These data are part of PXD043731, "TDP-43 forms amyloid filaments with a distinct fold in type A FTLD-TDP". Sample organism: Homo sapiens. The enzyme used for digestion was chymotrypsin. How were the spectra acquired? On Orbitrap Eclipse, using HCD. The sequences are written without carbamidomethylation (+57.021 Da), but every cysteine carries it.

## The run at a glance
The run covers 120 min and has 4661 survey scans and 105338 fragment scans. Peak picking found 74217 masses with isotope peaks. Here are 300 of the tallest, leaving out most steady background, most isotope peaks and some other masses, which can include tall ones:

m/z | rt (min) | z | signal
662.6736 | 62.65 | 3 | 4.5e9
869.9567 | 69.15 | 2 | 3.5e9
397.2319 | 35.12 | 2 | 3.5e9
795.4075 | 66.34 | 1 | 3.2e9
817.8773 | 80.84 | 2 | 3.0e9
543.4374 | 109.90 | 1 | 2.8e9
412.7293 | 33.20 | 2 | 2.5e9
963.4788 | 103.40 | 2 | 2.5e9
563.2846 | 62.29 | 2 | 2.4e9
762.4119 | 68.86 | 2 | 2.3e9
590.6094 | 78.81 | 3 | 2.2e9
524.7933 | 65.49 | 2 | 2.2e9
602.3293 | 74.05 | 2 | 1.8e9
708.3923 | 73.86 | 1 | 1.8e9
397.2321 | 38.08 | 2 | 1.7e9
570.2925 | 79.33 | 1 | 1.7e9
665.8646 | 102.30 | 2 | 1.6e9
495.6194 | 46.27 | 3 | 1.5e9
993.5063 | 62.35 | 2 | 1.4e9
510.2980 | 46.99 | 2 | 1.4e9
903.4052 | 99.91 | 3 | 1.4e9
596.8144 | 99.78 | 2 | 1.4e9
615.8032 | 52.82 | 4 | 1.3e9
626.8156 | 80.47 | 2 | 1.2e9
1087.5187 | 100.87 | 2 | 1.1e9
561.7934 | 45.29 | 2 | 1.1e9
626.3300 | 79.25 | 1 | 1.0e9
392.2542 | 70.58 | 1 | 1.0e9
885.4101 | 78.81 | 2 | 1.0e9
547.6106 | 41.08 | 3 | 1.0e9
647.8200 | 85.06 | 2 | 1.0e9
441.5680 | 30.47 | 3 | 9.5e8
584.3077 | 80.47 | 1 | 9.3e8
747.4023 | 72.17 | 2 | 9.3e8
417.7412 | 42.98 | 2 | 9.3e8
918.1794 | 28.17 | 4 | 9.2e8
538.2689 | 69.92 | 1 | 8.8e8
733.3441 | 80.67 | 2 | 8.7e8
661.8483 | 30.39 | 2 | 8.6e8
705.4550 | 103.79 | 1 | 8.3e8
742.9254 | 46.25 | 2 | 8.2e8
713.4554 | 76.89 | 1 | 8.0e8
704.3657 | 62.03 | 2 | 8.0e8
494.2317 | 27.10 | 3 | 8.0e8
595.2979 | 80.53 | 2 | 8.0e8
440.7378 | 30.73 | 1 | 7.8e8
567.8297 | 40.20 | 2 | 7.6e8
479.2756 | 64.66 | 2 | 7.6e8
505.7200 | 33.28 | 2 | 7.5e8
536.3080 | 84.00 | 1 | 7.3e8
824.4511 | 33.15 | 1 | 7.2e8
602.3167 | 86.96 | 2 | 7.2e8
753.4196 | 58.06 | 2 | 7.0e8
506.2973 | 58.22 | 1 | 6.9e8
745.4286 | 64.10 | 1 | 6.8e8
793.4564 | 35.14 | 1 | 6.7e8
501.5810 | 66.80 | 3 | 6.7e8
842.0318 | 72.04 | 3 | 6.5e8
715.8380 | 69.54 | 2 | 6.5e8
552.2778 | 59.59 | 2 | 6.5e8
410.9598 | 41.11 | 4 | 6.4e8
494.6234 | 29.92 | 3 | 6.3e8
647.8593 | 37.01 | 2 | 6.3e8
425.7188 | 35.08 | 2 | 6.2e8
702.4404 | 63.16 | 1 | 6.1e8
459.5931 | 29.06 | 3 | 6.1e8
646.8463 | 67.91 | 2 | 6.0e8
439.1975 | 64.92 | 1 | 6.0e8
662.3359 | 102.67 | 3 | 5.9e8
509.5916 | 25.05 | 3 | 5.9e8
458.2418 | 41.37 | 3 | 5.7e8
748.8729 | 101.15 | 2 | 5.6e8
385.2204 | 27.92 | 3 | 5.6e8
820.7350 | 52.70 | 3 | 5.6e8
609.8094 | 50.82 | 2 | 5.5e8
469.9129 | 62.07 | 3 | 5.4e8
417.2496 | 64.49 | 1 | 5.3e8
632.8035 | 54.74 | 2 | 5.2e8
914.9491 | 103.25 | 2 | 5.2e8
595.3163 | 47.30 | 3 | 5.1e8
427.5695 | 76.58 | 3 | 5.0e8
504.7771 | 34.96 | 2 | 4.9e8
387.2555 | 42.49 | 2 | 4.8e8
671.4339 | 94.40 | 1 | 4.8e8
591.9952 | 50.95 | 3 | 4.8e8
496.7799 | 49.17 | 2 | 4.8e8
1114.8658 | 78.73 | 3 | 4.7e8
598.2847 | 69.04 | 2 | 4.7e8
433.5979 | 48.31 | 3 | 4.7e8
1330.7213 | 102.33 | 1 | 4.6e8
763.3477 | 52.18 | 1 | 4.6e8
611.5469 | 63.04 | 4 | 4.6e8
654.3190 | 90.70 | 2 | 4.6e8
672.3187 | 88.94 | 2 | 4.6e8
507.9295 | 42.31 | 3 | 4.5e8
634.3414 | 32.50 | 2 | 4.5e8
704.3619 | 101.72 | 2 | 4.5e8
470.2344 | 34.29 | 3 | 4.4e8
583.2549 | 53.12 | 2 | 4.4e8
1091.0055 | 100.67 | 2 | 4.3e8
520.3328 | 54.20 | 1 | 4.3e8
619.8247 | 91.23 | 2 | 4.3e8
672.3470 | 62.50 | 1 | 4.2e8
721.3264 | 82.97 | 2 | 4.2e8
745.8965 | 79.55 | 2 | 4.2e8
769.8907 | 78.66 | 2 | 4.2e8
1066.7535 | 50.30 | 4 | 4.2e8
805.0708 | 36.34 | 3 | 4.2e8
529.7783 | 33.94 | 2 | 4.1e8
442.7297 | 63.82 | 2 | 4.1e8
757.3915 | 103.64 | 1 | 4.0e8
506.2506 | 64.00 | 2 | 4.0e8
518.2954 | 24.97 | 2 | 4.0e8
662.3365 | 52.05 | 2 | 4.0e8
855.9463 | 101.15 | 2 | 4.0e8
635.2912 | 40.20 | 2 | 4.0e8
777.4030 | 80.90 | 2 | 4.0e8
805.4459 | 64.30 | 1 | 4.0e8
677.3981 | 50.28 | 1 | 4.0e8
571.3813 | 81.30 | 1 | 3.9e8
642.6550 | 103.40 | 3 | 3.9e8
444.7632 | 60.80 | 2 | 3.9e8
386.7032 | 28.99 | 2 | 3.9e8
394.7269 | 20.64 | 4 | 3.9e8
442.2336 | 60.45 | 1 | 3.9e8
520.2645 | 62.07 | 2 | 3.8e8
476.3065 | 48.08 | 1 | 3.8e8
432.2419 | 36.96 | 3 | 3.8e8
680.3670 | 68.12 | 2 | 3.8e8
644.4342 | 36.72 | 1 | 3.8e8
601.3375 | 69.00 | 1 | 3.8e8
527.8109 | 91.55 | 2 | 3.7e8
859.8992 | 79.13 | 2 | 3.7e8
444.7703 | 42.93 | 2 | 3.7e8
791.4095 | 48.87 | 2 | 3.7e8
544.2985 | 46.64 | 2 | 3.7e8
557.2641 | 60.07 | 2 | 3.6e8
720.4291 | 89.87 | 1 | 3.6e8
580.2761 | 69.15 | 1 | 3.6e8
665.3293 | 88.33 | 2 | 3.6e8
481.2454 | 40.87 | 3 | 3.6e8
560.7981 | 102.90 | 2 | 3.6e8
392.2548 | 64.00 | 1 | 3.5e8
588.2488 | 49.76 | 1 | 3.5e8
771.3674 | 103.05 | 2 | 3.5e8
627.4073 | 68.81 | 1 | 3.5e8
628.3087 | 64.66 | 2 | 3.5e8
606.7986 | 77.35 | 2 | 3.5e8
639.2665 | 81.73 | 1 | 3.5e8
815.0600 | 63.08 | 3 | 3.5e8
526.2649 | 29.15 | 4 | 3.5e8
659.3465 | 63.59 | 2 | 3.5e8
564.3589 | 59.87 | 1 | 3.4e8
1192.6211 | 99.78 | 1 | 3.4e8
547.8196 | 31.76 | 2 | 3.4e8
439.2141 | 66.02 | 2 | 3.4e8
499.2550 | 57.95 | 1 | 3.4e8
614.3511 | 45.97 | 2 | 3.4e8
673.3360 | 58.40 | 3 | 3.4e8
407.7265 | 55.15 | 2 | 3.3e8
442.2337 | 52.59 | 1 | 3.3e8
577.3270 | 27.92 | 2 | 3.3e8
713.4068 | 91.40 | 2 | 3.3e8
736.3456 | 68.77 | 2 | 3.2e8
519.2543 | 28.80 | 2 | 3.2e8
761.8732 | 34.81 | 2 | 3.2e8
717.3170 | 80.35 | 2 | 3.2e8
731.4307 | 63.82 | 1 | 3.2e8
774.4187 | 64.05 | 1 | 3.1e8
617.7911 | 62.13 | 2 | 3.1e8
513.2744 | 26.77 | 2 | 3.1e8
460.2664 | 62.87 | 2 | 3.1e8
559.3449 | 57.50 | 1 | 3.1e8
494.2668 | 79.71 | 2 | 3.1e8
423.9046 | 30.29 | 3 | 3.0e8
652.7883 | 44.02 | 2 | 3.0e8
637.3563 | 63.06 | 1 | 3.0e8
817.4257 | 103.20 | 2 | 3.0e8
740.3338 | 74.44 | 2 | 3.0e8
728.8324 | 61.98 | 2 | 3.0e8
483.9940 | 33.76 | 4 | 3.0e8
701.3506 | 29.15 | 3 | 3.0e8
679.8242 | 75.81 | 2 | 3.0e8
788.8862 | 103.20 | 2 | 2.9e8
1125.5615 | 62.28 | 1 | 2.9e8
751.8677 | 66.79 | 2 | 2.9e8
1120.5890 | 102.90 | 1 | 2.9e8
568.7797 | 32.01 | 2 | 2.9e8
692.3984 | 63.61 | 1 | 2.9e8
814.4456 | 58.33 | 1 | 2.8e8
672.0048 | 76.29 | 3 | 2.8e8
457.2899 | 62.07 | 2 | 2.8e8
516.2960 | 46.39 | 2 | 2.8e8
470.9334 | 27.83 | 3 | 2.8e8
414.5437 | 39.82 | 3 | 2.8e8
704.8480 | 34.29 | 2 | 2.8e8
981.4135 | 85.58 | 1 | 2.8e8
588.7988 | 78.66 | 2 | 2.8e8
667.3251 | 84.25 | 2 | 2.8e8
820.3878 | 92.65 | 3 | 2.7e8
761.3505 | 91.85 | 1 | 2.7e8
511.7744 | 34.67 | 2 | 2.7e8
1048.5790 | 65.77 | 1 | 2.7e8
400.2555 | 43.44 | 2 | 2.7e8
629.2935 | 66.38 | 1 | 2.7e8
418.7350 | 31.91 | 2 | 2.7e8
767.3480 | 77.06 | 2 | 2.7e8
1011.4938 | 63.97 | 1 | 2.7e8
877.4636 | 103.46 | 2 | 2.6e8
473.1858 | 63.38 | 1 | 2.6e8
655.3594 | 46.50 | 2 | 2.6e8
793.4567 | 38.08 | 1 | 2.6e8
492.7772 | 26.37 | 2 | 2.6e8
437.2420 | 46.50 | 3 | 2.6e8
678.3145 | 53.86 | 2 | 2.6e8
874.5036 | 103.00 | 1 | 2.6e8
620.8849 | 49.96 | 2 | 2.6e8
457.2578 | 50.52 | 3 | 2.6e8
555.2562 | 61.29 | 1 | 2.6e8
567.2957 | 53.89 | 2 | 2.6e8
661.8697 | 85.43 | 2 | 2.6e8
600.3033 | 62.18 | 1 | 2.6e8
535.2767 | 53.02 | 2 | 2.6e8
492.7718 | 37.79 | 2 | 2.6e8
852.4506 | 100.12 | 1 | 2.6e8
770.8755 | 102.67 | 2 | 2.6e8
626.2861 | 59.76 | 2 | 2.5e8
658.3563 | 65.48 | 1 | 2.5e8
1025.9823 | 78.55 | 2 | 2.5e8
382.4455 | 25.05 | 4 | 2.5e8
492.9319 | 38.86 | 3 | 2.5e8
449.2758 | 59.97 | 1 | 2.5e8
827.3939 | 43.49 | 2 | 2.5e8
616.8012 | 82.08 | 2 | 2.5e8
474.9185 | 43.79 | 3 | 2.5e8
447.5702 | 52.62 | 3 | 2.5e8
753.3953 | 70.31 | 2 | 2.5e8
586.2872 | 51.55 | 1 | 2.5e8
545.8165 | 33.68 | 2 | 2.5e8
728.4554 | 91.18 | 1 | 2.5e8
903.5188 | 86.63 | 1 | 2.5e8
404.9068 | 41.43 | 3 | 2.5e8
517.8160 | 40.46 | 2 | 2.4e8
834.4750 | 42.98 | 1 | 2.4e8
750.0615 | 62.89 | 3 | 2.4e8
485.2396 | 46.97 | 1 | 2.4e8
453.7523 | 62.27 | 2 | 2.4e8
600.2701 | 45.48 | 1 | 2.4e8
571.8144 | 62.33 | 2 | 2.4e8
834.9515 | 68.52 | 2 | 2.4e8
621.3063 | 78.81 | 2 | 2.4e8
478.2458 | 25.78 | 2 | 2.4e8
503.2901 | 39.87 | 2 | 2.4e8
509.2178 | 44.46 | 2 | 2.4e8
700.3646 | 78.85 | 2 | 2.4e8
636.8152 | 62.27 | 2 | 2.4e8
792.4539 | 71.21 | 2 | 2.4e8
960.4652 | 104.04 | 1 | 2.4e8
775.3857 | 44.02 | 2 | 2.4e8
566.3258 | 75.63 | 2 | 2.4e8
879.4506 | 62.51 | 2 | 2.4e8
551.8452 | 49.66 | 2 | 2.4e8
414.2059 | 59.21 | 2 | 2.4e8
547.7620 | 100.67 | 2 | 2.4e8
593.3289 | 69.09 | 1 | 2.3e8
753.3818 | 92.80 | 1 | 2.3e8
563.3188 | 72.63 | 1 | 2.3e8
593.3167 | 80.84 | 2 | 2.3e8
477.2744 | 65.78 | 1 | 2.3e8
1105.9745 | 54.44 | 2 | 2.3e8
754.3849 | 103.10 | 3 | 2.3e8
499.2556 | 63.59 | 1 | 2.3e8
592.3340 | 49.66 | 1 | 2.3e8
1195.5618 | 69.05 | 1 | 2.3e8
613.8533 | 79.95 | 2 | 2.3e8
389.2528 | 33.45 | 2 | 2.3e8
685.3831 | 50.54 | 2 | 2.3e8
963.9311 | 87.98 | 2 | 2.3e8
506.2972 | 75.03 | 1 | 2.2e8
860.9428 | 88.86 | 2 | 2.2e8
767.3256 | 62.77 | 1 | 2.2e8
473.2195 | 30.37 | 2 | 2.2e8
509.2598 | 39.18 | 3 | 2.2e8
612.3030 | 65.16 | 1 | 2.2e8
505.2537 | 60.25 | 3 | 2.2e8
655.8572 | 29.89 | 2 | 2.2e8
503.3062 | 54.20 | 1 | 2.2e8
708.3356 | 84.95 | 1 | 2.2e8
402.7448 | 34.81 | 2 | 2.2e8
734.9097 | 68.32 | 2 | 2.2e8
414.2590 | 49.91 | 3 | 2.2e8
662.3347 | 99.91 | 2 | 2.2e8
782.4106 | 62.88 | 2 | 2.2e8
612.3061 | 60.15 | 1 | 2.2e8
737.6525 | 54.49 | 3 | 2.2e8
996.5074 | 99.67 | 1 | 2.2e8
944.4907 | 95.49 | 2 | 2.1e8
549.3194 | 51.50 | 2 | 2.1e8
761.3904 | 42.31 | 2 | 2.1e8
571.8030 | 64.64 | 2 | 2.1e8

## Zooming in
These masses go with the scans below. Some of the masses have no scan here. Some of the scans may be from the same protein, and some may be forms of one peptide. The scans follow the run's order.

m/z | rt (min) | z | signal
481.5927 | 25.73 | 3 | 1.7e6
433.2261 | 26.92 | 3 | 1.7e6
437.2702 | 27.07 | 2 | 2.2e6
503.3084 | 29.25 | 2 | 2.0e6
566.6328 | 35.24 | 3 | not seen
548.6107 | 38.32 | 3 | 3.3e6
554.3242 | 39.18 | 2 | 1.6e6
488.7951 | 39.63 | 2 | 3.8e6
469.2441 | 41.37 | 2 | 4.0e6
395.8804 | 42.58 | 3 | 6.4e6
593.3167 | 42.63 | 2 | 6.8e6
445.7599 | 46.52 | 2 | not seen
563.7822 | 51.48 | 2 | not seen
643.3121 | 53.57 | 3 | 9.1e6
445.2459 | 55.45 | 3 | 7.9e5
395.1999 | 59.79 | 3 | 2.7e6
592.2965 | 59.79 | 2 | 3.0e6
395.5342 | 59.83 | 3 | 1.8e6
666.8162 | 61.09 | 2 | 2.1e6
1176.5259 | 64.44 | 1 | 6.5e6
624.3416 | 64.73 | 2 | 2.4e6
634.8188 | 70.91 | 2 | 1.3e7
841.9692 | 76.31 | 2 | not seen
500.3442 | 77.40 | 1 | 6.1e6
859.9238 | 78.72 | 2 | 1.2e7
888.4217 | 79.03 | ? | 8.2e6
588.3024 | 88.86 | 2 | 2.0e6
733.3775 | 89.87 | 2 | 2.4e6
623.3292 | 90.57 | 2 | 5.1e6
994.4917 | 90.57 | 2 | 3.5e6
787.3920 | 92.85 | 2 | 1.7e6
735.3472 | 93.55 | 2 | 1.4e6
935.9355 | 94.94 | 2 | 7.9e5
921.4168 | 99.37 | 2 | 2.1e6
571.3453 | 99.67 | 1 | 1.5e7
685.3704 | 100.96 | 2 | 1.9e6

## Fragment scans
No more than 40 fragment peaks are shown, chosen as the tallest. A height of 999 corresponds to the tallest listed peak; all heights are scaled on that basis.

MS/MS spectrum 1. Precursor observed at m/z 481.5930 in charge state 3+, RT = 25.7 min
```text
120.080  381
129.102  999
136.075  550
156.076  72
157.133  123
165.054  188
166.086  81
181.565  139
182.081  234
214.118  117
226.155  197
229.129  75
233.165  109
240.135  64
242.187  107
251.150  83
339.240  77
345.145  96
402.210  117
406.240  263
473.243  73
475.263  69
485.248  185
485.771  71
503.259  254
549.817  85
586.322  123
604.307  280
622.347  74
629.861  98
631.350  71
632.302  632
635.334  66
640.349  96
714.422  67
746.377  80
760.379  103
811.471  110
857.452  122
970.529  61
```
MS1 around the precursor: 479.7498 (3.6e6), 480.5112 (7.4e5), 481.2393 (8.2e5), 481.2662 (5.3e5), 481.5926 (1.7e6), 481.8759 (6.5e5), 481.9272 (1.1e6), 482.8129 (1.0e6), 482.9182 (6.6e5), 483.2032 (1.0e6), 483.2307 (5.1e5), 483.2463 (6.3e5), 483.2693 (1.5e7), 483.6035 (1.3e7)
Assignments: 182.081 = y1; 345.145 = y2; 473.243 = y3; 586.322 = y4; 714.422 = y5; 811.471 = y6; 406.240 = y6^2; 402.210 = b4; 503.259 = b5; 632.302 = b6; 857.452 = b8; 970.529 = b9; 485.771 = b9^2; 549.817 = b10^2; 631.350 = b11^2; 485.248 = b5-H2O; 622.347 = b11-H2O^2; 475.263 = a5; 604.307 = a6; 226.155 = internal PK; 242.187 = internal KI; 339.240 = internal PKI; 136.075 = imm(Y)
Shortlist:
- RTSGTEPKIKYY 99%

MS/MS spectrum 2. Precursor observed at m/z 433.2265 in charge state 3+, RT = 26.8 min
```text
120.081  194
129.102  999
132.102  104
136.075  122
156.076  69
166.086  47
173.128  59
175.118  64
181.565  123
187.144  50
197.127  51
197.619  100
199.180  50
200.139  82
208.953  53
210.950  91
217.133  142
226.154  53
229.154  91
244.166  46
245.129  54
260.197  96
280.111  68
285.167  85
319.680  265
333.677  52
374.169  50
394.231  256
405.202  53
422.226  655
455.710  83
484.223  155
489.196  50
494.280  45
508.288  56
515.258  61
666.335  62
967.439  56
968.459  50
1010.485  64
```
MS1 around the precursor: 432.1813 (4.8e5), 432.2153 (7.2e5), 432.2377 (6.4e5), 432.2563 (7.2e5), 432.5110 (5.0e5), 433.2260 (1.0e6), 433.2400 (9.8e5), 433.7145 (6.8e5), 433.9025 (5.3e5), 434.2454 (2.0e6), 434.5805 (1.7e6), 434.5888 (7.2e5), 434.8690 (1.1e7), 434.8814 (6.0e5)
Assignments: 132.102 = y1; 260.197 = y2; 285.167 = b2; 422.226 = b3; 333.677 = b5^2; 455.710 = b7^2; 967.439 = b8; 484.223 = b8^2; 405.202 = b3-NH3; 394.231 = a3; 374.169 = internal PFE; 489.196 = internal PFED; 120.081 = imm(F)
Shortlist:
- RQHPFEDGAKL 99%

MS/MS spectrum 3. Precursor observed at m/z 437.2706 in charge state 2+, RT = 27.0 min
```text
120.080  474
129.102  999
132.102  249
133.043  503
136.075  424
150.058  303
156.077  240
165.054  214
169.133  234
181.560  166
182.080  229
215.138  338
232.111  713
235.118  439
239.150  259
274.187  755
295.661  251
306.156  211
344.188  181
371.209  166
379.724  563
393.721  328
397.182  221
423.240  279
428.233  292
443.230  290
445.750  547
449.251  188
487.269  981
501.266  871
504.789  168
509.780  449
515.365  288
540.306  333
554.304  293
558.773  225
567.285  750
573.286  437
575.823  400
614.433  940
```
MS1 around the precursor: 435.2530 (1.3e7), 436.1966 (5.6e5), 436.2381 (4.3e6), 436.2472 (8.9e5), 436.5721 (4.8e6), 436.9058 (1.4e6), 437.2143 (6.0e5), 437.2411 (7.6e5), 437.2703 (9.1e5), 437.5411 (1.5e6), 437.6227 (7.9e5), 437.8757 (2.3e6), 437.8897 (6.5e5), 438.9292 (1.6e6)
Assignments: 132.102 = y1; 515.365 = y4; 614.433 = y5; 487.269 = b4; 133.043 = a1; 232.111 = a2
Shortlist:
- CVVKRVL 75%
- GAMVRKVL 20%
Different peptides fit this precursor.

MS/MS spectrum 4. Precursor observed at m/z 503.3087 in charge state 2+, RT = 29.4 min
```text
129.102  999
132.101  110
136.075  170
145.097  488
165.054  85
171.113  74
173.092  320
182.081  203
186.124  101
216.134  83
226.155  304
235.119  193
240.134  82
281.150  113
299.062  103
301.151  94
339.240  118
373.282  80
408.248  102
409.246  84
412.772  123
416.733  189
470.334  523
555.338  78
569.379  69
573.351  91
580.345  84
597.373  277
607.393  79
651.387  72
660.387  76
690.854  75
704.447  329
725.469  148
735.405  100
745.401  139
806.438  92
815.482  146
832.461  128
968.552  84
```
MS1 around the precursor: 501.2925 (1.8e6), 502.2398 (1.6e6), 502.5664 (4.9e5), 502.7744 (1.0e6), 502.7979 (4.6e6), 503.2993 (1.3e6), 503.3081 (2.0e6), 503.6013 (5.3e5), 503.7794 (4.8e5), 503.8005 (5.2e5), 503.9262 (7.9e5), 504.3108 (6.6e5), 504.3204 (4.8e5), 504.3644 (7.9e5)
Assignments: 182.081 = y1; 281.150 = y2; 409.246 = y3; 597.373 = b5; 725.469 = b6; 412.772 = b7^2; 240.134 = b2-NH3; 580.345 = b5-NH3; 569.379 = a5; 136.075 = imm(Y)
Shortlist:
- KQQLVKVY 90%

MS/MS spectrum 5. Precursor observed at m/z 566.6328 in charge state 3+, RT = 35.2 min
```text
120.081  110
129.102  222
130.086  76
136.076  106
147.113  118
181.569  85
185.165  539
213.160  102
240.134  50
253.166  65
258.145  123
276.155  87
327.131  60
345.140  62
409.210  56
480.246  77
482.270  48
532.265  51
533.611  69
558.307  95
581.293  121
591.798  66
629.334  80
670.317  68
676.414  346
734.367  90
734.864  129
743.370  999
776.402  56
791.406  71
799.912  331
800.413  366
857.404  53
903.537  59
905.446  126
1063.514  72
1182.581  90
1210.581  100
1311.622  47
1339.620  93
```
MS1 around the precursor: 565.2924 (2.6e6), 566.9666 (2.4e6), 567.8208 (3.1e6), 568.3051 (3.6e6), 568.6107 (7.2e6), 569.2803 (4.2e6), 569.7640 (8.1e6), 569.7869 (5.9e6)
Assignments: 147.113 = y1; 276.155 = y2; 480.246 = y4; 581.293 = y5; 857.404 = y7; 743.370 = y13^2; 799.912 = y14^2; 533.611 = y14^3; 213.160 = b2; 129.102 = y1-H2O; 130.086 = y1-NH3; 258.145 = y2-H2O; 734.367 = y13-H2O^2; 734.864 = y13-NH3^2; 791.406 = y14-NH3^2; 629.334 = b12-H2O^2; 185.165 = a2; 120.081 = imm(F); 800.413 = y14^2 isotope
Shortlist:
- VISARKGEFETGFEK 99%

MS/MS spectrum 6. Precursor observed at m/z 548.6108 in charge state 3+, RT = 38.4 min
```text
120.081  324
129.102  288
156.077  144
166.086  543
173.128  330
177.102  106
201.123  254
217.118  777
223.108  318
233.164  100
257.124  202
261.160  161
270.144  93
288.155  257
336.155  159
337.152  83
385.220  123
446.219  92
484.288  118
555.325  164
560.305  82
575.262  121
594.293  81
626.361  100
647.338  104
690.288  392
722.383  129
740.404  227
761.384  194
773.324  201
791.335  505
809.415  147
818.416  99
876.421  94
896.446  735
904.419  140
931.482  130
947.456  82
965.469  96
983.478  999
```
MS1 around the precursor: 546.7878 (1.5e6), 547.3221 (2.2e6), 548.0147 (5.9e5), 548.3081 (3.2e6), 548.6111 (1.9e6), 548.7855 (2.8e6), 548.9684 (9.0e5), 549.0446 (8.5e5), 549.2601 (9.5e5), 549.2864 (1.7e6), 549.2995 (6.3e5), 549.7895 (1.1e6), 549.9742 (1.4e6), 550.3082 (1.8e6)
Assignments: 156.077 = y1; 257.124 = y2; 385.220 = y3; 484.288 = y4; 555.325 = y5; 626.361 = y6; 740.404 = y7; 446.219 = b4; 575.262 = b5; 690.288 = b6; 791.335 = b7; 904.419 = b8; 773.324 = b7-H2O; 876.421 = a8
Shortlist:
- RSMAEDTINAAVKTH 99%

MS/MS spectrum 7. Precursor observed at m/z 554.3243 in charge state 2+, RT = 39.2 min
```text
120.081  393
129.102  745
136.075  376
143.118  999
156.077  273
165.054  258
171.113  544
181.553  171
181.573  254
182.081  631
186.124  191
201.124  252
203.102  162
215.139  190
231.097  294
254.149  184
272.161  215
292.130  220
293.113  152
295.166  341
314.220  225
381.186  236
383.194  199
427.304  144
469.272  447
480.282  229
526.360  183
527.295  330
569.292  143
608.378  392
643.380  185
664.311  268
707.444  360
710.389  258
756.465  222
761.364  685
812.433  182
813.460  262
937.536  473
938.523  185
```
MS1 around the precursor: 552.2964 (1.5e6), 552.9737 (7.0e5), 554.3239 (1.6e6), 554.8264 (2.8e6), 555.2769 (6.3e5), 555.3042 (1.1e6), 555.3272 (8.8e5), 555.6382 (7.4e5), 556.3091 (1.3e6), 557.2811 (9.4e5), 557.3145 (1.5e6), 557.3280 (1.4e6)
Assignments: 182.081 = y1; 295.166 = y2; 480.282 = y4; 608.378 = y5; 707.444 = y6; 937.536 = y8; 469.272 = y8^2; 171.113 = b2; 272.161 = b3; 254.149 = b3-H2O; 383.194 = b4-H2O; 143.118 = a2; 186.124 = internal KG; 203.102 = internal TE-CO; 215.139 = internal LT; 231.097 = internal TE; 314.220 = internal KGK; 427.304 = internal KGKL; 136.075 = imm(Y)
Shortlist:
- GLTEVKGKLY 99%

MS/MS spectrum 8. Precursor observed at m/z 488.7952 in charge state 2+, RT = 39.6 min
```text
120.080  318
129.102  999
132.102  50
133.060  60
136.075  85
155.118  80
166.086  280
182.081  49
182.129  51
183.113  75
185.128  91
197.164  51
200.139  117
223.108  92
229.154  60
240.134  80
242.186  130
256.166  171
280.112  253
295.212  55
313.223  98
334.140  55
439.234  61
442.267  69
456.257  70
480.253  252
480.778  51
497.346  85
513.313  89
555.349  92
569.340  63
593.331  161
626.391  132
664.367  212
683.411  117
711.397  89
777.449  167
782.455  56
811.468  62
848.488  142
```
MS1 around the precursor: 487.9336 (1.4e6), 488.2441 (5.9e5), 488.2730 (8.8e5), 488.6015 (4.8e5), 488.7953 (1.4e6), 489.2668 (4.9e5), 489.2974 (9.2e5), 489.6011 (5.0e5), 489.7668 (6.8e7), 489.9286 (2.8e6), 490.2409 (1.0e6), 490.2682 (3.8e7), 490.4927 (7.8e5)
Assignments: 166.086 = y1; 223.108 = y2; 593.331 = y5; 664.367 = y6; 777.449 = y7; 848.488 = y8; 200.139 = b2; 313.223 = b3; 497.346 = b5; 334.140 = y3-H2O; 182.129 = b2-H2O; 183.113 = b2-NH3; 295.212 = b3-H2O; 185.128 = internal AI; 242.186 = internal LK; 256.166 = internal AIA; 442.267 = internal ALKE; 120.080 = imm(F)
Shortlist:
- KAIALKEGF 99%

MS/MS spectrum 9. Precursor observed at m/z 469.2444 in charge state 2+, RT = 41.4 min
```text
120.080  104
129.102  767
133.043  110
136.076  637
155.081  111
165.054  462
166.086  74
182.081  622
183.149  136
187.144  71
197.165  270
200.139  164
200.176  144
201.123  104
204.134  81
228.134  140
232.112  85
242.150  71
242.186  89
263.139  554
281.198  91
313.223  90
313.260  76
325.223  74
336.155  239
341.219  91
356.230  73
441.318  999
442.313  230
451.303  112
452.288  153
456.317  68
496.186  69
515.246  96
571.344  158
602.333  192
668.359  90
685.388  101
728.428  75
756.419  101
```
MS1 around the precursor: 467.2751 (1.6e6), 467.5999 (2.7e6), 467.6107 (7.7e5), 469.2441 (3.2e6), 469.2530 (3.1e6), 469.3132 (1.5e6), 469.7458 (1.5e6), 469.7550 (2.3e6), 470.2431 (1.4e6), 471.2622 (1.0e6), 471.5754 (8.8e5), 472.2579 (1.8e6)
Assignments: 182.081 = y1; 336.155 = y3; 496.186 = y4; 602.333 = b5; 133.043 = imm(C(cam)); 136.076 = imm(Y)
Shortlist:
- KSIICPGY 75%

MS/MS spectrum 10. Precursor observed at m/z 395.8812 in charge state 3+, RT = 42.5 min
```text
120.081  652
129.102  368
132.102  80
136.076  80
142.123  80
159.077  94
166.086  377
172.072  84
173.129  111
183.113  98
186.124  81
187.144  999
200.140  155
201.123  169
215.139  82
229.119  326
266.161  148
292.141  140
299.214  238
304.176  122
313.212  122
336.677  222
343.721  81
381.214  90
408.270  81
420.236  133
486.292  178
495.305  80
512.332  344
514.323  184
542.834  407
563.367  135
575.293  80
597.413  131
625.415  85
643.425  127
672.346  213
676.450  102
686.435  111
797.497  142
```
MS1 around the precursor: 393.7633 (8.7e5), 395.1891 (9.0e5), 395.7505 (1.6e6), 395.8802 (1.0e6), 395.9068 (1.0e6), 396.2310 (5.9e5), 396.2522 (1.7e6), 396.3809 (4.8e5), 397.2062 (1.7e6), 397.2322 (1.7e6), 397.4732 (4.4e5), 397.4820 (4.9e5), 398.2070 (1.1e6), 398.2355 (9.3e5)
Assignments: 166.086 = y1; 381.214 = y3; 575.293 = y5; 672.346 = y6; 336.677 = y6^2; 215.139 = b2; 187.144 = a2; 292.141 = internal PGH; 420.236 = internal PGHK; 120.081 = imm(F)
Shortlist:
- TILDAPGHKSF 99%

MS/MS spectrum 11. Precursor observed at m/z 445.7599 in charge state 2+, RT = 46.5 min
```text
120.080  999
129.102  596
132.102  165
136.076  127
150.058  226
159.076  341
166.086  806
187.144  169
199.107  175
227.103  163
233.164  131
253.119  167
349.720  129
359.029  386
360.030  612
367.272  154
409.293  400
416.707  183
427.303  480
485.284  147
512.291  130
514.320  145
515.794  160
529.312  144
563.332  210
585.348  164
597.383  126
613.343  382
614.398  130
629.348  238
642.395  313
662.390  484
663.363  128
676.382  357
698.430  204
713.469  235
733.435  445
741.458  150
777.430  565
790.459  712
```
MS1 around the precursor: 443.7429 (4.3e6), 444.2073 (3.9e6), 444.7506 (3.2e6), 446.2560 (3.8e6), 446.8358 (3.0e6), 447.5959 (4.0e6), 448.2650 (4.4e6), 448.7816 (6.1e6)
Assignments: 150.058 = y1; 676.382 = y6; 777.430 = y7; 741.458 = b7; 514.320 = y4-H2O; 187.144 = a2; 713.469 = a7
Shortlist:
- LTSGLRIM 50%
- ITSRIAVM 20%
Different peptides fit this precursor.

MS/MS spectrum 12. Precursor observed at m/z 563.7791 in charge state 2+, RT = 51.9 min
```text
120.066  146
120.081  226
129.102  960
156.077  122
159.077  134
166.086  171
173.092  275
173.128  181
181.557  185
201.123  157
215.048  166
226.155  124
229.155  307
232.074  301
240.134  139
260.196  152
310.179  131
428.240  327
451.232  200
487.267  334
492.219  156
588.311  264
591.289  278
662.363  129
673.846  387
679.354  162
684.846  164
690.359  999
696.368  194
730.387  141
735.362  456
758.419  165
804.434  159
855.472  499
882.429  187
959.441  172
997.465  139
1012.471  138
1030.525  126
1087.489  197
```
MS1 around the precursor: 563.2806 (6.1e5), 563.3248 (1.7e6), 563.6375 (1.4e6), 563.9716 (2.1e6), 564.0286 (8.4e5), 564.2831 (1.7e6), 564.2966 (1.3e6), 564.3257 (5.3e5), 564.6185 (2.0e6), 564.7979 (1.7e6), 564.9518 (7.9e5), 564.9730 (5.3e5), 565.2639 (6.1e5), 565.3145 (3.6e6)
Assignments: 166.086 = y1; 735.362 = y6; 882.429 = y7; 997.465 = y8; 120.081 = imm(F)
Shortlist:
- KDFPQMGRF as its M+1 isotope 90%

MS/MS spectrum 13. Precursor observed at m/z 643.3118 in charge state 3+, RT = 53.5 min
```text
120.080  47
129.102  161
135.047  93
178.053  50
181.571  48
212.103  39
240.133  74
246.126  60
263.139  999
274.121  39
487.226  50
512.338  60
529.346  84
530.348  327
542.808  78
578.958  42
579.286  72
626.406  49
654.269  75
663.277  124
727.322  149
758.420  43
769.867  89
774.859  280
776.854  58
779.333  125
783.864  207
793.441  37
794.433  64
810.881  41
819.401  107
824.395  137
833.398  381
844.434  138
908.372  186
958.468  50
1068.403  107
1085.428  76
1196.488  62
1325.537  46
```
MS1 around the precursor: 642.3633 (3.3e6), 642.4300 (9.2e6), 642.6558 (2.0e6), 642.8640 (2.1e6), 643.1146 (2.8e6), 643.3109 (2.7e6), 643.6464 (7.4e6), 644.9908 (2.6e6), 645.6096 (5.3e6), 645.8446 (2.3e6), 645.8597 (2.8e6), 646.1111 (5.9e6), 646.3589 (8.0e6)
Assignments: 263.139 = y2; 487.226 = b4; 779.333 = b6; 908.372 = b7; 1068.403 = b8; 1196.488 = b9; 1325.537 = b10; 663.277 = b10^2; 727.322 = b11^2; 783.864 = b12^2; 833.398 = b13^2; 654.269 = b10-H2O^2; 774.859 = b12-H2O^2; 824.395 = b13-H2O^2; 120.080 = imm(F)
Shortlist:
- SNERYEECKEKLVPF 99%

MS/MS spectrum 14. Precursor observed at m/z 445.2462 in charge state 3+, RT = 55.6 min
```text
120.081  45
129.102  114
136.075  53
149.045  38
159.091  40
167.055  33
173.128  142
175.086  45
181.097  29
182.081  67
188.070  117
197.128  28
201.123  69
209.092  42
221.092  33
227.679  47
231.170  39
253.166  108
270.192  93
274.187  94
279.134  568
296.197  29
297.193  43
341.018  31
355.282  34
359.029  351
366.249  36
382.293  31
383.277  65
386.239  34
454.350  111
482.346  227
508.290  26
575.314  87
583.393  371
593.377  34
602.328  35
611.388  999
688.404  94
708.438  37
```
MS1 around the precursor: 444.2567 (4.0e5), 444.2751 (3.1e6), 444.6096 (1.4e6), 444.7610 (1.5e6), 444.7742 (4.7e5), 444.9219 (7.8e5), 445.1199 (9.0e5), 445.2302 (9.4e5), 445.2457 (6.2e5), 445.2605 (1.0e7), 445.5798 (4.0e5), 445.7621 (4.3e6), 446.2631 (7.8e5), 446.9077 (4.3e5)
Assignments: nothing assigned
Shortlist: unassigned

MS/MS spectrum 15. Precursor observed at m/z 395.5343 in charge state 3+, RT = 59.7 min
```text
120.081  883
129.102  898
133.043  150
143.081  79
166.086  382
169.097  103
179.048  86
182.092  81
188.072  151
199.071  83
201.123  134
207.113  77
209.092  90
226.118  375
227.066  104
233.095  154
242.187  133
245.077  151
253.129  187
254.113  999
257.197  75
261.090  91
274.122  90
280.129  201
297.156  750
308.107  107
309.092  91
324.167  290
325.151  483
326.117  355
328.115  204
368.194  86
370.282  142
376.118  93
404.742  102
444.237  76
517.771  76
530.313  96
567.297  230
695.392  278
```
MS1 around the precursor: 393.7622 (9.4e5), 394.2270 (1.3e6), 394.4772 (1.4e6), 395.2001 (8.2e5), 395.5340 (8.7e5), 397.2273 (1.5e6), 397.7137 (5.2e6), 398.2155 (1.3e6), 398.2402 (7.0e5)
Assignments: 166.086 = y1; 326.117 = y2; 567.297 = y4; 695.392 = y5; 404.742 = y6^2; 261.090 = b2; 376.118 = b3; 308.107 = y2-H2O; 517.771 = y8-H2O^2; 233.095 = a2; 370.282 = internal LKK; 530.313 = internal KKIC; 120.081 = imm(F); 133.043 = imm(C(cam))
Shortlist:
- MEDLKKICF as its M+1 isotope 99%

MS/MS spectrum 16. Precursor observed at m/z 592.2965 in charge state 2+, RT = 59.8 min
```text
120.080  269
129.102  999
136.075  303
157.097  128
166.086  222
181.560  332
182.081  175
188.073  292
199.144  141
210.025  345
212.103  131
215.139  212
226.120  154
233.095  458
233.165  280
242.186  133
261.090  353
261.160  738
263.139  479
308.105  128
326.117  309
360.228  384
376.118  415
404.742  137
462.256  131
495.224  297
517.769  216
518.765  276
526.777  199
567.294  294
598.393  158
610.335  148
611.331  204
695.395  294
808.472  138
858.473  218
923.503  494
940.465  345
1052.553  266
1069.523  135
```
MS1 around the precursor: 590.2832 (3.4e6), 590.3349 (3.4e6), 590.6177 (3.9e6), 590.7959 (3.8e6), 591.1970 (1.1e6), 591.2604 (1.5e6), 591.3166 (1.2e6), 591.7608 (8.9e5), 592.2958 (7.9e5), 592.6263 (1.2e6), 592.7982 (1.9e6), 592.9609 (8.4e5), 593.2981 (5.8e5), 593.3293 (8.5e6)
Assignments: 166.086 = y1; 326.117 = y2; 567.294 = y4; 695.395 = y5; 808.472 = y6; 404.742 = y6^2; 923.503 = y7; 462.256 = y7^2; 1052.553 = y8; 526.777 = y8^2; 261.090 = b2; 376.118 = b3; 858.473 = b7; 308.105 = y2-H2O; 517.769 = y8-H2O^2; 233.095 = a2; 120.080 = imm(F)
Shortlist:
- MEDLKKICF 99%

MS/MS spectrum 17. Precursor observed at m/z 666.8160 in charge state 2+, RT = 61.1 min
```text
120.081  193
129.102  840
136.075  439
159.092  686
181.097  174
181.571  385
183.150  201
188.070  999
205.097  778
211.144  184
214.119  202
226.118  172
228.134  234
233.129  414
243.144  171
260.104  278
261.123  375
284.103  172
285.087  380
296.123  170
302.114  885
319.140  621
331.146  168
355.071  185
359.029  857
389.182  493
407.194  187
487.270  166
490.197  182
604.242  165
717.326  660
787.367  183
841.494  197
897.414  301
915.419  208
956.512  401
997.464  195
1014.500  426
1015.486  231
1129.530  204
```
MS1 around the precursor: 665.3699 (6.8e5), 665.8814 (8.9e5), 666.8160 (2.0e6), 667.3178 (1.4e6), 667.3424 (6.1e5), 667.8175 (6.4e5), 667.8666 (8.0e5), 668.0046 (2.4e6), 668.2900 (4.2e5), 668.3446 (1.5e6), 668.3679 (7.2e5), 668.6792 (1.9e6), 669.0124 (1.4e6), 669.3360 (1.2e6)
Assignments: 205.097 = y1; 319.140 = y2; 228.134 = b2; 487.270 = b4; 717.326 = b6; 915.419 = b8; 1014.500 = b9; 302.114 = y2-NH3; 897.414 = b8-H2O; 997.464 = b9-NH3; 490.197 = internal KMDD; 159.092 = imm(W)
Shortlist:
- INKMDDPTVNW 99%

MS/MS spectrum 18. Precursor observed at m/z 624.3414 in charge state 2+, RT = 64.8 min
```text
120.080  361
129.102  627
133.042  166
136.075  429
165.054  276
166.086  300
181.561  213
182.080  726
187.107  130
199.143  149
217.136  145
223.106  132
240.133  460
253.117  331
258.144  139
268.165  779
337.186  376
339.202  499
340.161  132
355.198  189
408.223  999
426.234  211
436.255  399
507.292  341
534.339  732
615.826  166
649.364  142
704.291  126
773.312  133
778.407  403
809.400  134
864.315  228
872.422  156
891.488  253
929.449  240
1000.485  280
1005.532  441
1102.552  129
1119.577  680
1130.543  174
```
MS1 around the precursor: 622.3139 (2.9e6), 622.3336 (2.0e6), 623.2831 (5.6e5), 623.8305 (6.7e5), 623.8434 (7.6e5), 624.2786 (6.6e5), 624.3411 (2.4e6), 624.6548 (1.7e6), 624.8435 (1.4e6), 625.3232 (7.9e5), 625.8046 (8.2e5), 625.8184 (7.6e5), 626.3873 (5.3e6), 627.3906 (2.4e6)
Assignments: 166.086 = y1; 534.339 = y4; 649.364 = y5; 778.407 = y6; 891.488 = y7; 1005.532 = y8; 1119.577 = y9; 1102.552 = y9-NH3; 340.161 = b3-NH3; 615.826 = precursor-NH3^2; 120.080 = imm(F)
Shortlist:
- KNNIEDVRLF 99%

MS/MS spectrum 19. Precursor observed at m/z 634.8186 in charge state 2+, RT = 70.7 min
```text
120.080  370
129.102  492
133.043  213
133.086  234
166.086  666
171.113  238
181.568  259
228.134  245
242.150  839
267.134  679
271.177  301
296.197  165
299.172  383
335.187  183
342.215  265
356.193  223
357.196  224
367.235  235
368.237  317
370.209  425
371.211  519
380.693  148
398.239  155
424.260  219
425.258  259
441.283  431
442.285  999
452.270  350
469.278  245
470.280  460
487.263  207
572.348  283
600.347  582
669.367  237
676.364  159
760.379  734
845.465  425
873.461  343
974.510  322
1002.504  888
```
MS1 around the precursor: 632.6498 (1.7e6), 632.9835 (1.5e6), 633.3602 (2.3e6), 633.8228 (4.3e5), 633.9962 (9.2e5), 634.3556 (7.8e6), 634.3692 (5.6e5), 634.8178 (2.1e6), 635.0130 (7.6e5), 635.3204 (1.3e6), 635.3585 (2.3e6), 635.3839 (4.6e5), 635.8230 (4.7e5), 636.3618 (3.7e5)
Assignments: 166.086 = y1; 267.134 = y2; 487.263 = b5; 600.347 = b6; 760.379 = b7; 380.693 = b7^2; 873.461 = b8; 1002.504 = b9; 572.348 = a6; 845.465 = a8; 974.510 = a9; 120.080 = imm(F); 133.043 = imm(C(cam))
Shortlist:
- RTAGTICLETF 98%

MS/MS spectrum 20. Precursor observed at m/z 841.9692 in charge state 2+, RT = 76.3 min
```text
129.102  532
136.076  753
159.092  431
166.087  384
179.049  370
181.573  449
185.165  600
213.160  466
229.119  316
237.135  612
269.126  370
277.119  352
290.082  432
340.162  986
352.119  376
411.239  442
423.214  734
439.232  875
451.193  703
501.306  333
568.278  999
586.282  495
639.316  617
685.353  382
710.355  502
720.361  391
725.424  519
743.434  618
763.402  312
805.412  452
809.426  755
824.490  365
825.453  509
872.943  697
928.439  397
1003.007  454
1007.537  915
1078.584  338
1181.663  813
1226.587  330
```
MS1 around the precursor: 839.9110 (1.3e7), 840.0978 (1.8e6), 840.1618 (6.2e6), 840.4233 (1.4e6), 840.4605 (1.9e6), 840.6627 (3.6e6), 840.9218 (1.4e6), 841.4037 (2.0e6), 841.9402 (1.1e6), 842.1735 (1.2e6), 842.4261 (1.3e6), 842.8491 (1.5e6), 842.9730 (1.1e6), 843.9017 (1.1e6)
Assignments: 213.160 = b2; 743.434 = b7; 1181.663 = b13; 725.424 = b7-H2O; 824.490 = b8-H2O; 185.165 = a2
Shortlist:
- VLESKSVVPGGGAVEAAL 45%

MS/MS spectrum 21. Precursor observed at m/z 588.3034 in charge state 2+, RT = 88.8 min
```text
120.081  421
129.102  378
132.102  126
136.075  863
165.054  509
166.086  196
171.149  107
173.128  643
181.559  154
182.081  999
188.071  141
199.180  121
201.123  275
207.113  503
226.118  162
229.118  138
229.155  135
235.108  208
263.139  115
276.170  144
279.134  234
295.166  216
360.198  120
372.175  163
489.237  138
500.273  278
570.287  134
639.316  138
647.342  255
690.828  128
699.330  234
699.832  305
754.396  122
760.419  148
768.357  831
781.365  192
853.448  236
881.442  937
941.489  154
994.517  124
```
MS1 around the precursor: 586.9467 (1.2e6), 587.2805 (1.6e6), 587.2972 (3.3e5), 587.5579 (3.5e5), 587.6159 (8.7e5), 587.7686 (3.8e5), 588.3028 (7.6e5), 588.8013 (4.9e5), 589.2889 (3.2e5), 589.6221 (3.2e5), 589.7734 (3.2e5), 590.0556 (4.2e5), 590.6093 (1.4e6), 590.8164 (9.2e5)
Assignments: 182.081 = y1; 295.166 = y2; 235.108 = b2; 639.316 = b5; 768.357 = b6; 881.442 = b7; 994.517 = b8; 207.113 = a2; 853.448 = a7; 276.170 = internal FK; 372.175 = internal EEI; 500.273 = internal KEEI; 120.081 = imm(F); 136.075 = imm(Y)
Shortlist:
- SFFKEEIIY 99%

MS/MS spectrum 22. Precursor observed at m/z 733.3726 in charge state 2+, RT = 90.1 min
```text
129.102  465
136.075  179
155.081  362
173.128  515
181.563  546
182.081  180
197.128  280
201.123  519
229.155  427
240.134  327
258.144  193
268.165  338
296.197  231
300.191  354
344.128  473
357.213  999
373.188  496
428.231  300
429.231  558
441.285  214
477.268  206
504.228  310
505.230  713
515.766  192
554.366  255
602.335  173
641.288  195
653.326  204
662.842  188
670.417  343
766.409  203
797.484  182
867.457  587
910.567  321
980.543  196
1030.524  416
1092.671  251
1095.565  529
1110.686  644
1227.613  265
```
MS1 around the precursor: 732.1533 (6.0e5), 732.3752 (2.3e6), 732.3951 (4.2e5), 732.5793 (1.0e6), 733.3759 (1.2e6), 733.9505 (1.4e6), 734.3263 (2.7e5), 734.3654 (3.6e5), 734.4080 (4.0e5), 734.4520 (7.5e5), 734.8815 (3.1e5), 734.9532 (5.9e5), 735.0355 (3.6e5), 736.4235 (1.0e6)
Assignments: 653.326 = y5; 766.409 = y6; 867.457 = y7; 980.543 = y8; 1095.565 = y9; 240.134 = b3
Shortlist:
- AAPMDITLTETRF 90%

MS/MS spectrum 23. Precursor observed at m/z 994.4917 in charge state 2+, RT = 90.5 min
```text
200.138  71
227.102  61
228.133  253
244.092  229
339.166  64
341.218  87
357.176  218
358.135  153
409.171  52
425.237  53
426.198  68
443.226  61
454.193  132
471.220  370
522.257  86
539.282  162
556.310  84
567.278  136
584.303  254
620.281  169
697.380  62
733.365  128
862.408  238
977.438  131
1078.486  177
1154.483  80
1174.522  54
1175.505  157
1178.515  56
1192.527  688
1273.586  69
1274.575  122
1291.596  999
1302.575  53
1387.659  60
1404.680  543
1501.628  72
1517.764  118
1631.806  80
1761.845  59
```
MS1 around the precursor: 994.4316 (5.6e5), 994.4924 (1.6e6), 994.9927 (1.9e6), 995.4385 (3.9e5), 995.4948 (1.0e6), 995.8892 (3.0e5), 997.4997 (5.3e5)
Assignments: 620.281 = y5; 733.365 = y6; 862.408 = y7; 977.438 = y8; 1078.486 = y9; 1192.527 = y10; 1291.596 = y11; 1404.680 = y12; 1517.764 = y13; 1631.806 = y14; 228.133 = b2; 357.176 = b3; 471.220 = b4; 584.303 = b5; 1174.522 = y10-H2O; 1175.505 = y10-NH3; 1273.586 = y11-H2O; 1274.575 = y11-NH3; 1387.659 = y12-NH3; 339.166 = b3-H2O; 454.193 = b4-NH3; 567.278 = b5-NH3; 200.138 = a2; 443.226 = a4; 556.310 = a5; 244.092 = internal NE; 341.218 = internal NLI; 358.135 = internal NEN
Shortlist:
- INENLIVNTDELGRDCL 99%

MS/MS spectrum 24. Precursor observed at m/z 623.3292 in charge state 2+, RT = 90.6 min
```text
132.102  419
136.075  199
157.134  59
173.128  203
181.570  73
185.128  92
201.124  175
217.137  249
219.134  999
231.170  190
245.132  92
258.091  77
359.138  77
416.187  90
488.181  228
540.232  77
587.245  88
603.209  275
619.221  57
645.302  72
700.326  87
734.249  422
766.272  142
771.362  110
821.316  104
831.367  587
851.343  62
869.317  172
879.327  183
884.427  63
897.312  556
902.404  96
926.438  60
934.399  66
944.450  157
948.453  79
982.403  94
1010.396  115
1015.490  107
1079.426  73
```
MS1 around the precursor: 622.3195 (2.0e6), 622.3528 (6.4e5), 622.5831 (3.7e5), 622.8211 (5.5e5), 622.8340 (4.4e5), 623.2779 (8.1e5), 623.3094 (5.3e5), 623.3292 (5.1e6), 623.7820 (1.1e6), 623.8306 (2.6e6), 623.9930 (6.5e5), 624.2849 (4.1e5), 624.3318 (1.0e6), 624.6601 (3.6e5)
Assignments: 132.102 = y1; 231.170 = y2; 245.132 = b2; 645.302 = b7; 831.367 = b9; 944.450 = b10; 1015.490 = b11; 926.438 = b10-H2O; 217.137 = a2
Shortlist:
- MIGGASQADLAVL 99%

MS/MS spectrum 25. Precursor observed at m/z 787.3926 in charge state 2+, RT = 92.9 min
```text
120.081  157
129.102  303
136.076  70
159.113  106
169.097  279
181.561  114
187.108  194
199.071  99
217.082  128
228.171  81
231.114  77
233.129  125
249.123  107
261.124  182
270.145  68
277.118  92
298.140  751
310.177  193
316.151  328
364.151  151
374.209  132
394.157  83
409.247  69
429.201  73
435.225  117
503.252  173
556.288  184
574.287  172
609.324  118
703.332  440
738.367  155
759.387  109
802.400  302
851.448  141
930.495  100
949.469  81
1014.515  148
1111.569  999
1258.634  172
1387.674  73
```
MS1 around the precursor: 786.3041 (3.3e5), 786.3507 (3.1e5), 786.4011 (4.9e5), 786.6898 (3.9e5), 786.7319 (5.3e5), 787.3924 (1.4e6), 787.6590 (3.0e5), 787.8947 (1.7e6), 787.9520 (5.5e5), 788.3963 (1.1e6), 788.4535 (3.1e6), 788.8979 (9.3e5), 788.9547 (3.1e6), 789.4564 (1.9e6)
Assignments: 310.177 = y2; 409.247 = y3; 609.324 = y5; 738.367 = y6; 851.448 = y7; 1014.515 = y8; 1111.569 = y9; 556.288 = y9^2; 1258.634 = y10; 1387.674 = y11; 187.108 = b2; 316.151 = b3; 169.097 = b2-H2O; 298.140 = b3-H2O; 159.113 = a2; 199.071 = internal SE-H2O; 217.082 = internal SE; 228.171 = internal VK; 233.129 = internal PY-CO; 249.123 = internal EF-CO; 261.124 = internal PY; 277.118 = internal EF; 364.151 = internal SEF; 374.209 = internal PYI; 429.201 = internal EAEV; 503.252 = internal PYIE; 574.287 = internal PYIEA; 703.332 = internal PYIEAE; 120.081 = imm(F); 136.076 = imm(Y)
Shortlist:
- VSEFPYIEAEVKY 99%

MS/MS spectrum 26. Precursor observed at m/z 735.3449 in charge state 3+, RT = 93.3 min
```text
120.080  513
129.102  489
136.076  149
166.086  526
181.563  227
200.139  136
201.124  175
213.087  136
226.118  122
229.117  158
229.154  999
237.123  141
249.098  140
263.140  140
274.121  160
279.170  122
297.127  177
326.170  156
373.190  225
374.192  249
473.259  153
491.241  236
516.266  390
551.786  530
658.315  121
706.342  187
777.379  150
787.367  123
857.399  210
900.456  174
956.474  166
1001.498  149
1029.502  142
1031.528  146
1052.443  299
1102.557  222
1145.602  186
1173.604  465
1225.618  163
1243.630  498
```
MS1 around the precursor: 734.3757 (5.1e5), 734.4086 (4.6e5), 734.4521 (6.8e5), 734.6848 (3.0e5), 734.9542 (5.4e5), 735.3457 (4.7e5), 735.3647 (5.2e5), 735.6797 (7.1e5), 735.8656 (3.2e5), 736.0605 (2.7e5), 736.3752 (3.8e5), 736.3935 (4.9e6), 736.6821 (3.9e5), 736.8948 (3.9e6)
Assignments: 166.086 = y1; 279.170 = y2; 491.241 = y4; 200.139 = b2; 706.342 = b6; 777.379 = b7; 1052.443 = b9; 857.399 = b14^2; 326.170 = internal PDL; 120.080 = imm(F); 136.076 = imm(Y)
Shortlist:
- AKYDLDACDIQEKYPDLF 90%

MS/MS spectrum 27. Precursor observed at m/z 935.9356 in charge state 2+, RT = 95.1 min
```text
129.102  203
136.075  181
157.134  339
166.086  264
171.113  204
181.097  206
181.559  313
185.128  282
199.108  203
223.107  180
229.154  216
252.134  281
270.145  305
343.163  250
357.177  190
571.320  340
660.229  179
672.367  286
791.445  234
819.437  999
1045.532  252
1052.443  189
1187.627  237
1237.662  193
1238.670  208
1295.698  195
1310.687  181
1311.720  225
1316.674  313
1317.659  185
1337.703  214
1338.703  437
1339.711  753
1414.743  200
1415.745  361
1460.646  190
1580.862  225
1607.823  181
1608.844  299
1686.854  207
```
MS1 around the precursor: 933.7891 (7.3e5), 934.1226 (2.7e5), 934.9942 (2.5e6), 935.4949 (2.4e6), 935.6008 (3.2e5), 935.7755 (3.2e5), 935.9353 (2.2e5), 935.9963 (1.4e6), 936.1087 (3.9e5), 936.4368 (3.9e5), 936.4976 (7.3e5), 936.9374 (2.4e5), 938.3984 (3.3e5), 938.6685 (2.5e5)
Assignments: 166.086 = y1; 223.107 = y2; 1052.443 = y10; 571.320 = b5; 672.367 = b6; 819.437 = b7; 1045.532 = b9; 1460.646 = b13-H2O; 791.445 = a7; 660.229 = internal PEGCES
Shortlist:
- DSRLVTFPEGCESVAGF 90%

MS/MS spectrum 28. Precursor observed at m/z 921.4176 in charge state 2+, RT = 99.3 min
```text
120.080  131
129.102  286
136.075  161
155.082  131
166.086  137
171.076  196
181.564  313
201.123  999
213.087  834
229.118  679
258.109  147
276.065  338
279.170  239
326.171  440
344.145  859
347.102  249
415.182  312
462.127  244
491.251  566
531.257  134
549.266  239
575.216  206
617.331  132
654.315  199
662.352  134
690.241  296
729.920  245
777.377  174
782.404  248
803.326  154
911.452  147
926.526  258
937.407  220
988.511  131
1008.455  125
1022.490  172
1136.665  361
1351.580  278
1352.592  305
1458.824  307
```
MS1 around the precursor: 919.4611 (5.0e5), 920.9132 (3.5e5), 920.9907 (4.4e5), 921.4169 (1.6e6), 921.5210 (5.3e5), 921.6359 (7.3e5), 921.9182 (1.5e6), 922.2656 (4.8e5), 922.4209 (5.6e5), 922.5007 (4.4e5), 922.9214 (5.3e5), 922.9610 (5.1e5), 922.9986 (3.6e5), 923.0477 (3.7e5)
Against scan 26, this peptide measures about 362.19 Da lighter. Shared peaks include that scan's y1, y2 and y4. Shifted by that mass: scan 26's b6 to 344.145 (b3 here), b7 to 415.182 (b4 here), b9 to 690.241 (b6 here).
Assignments: 166.086 = y1; 279.170 = y2; 491.251 = y4; 654.315 = y5; 782.404 = y6; 911.452 = y7; 229.118 = b2; 344.145 = b3; 415.182 = b4; 575.216 = b5; 690.241 = b6; 803.326 = b7; 1351.580 = b11; 1022.490 = y8-NH3; 201.123 = a2; 213.087 = internal PD; 258.109 = internal QE; 276.065 = internal CD; 326.171 = internal PDL; 347.102 = internal DAC; 462.127 = internal DACD; 549.266 = internal QEKY; 120.080 = imm(F); 136.075 = imm(Y); 1352.592 = b11 isotope
Shortlist:
- DLDACDIQEKYPDLF 99%

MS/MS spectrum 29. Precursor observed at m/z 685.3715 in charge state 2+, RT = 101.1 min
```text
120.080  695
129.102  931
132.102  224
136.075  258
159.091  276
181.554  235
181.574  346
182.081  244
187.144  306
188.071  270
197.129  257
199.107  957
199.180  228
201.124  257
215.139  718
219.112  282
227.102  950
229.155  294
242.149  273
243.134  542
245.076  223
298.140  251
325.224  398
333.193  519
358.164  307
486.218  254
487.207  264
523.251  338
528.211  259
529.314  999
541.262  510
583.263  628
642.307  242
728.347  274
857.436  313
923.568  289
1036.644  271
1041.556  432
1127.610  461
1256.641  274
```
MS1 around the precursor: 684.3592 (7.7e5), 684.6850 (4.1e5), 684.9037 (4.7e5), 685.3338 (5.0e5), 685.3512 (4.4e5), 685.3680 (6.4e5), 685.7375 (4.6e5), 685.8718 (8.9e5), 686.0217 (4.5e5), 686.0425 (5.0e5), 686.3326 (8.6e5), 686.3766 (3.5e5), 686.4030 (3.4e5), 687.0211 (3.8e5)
Assignments: 333.193 = y2; 529.314 = y4; 1127.610 = y9; 243.134 = b2; 358.164 = b3; 487.207 = b4; 728.347 = b6; 215.139 = a2; 325.224 = internal PVK; 486.218 = internal DELQ; 159.091 = imm(W)
Shortlist:
- IEDELQIPVKW 99%

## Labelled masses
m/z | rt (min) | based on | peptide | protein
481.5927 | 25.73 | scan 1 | RTSGTEPKIKYY | PGM2L1 (or a close relative)
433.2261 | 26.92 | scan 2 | RQHPFEDGAKL | GAK
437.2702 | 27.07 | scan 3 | CVVKRVL (uncertain) | TCP1, if the peptide is right
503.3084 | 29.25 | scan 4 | KQQLVKVY | PGM2L1
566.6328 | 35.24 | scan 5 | VISARKGEFETGFEK | GSPT1 (or a close relative)
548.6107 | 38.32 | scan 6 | RSMAEDTINAAVKTH | GPD2
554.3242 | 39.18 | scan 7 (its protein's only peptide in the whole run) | GLTEVKGKLY | KLHL11 (rests on one peptide)
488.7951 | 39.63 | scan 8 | KAIALKEGF | PGM2L1
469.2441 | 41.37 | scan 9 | KSIICPGY (uncertain) | GSPT1 (or a close relative), if the peptide is right
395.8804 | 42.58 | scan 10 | TILDAPGHKSF | GSPT1 (or a close relative)
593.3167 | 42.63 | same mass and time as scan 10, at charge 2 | TILDAPGHKSF | GSPT1 (or a close relative)
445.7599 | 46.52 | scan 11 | LTSGLRIM (only a guess) | -
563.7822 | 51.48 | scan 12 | KDFPQMGRF as its M+1 isotope | GSPT1 (or a close relative)
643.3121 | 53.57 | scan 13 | SNERYEECKEKLVPF | GSPT1
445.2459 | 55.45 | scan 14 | no label | -
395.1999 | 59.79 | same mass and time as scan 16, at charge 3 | MEDLKKICF | PGM2L1
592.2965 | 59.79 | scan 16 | MEDLKKICF | PGM2L1
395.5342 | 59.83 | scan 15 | MEDLKKICF as its M+1 isotope | PGM2L1
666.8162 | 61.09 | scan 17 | INKMDDPTVNW | GSPT1 (or a close relative)
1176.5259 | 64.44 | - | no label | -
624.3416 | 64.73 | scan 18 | KNNIEDVRLF | GAK
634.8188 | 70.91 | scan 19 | RTAGTICLETF | GSPT1 (or a close relative)
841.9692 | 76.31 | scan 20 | VLESKSVVPGGGAVEAAL (only a guess) | TCP1, if the peptide is right
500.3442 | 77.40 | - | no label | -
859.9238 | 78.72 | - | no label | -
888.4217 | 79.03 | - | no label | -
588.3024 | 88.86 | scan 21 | SFFKEEIIY | C4BPA
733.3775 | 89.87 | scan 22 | AAPMDITLTETRF | C4BPA
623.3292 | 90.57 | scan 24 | MIGGASQADLAVL | GSPT1 (or a close relative)
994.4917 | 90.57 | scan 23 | INENLIVNTDELGRDCL | TCP1
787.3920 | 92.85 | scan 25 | VSEFPYIEAEVKY | GPD2
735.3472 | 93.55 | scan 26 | AKYDLDACDIQEKYPDLF | GAK
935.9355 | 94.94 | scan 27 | DSRLVTFPEGCESVAGF | PDF
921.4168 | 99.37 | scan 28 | DLDACDIQEKYPDLF | GAK
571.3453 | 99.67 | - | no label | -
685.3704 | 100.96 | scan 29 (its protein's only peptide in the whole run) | IEDELQIPVKW | ADSS2 (rests on one peptide)

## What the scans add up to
- Scans 1, 4, 8, 15 and 16: 4 peptides of Glucose 1,6-bisphosphate synthase (PGM2L1, Q6PCE3). These scans cover residues 240-248, 395-403, 472-479 and 568-579 of its 622 residues. 1 of the peptides could also come from a close relative.
- Scans 2, 18, 26 and 28: 4 peptides of Cyclin-G-associated kinase (GAK, O14976). These scans cover residues 259-269, 432-441 and 684-701 of its 1311 residues.
- Scans 5, 10, 12, 13, 17, 19 and 24: 7 peptides of Eukaryotic peptide chain release factor GTP-binding subunit ERF3A (GSPT1, P15170). These scans cover residues 155-165, 169-196, 219-244 and 458-477 of its 499 residues. 6 of the peptides could also come from a close relative. Scan 9 may belong here too.
- Scans 6 and 25: 2 peptides of Glycerol-3-phosphate dehydrogenase, mitochondrial (GPD2, P43304). These scans cover residues 441-455 and 527-539 of its 727 residues.
- Scans 21 and 22: 2 peptides of C4b-binding protein alpha chain (C4BPA, P04003). These scans cover residues 59-71 and 444-452 of its 597 residues.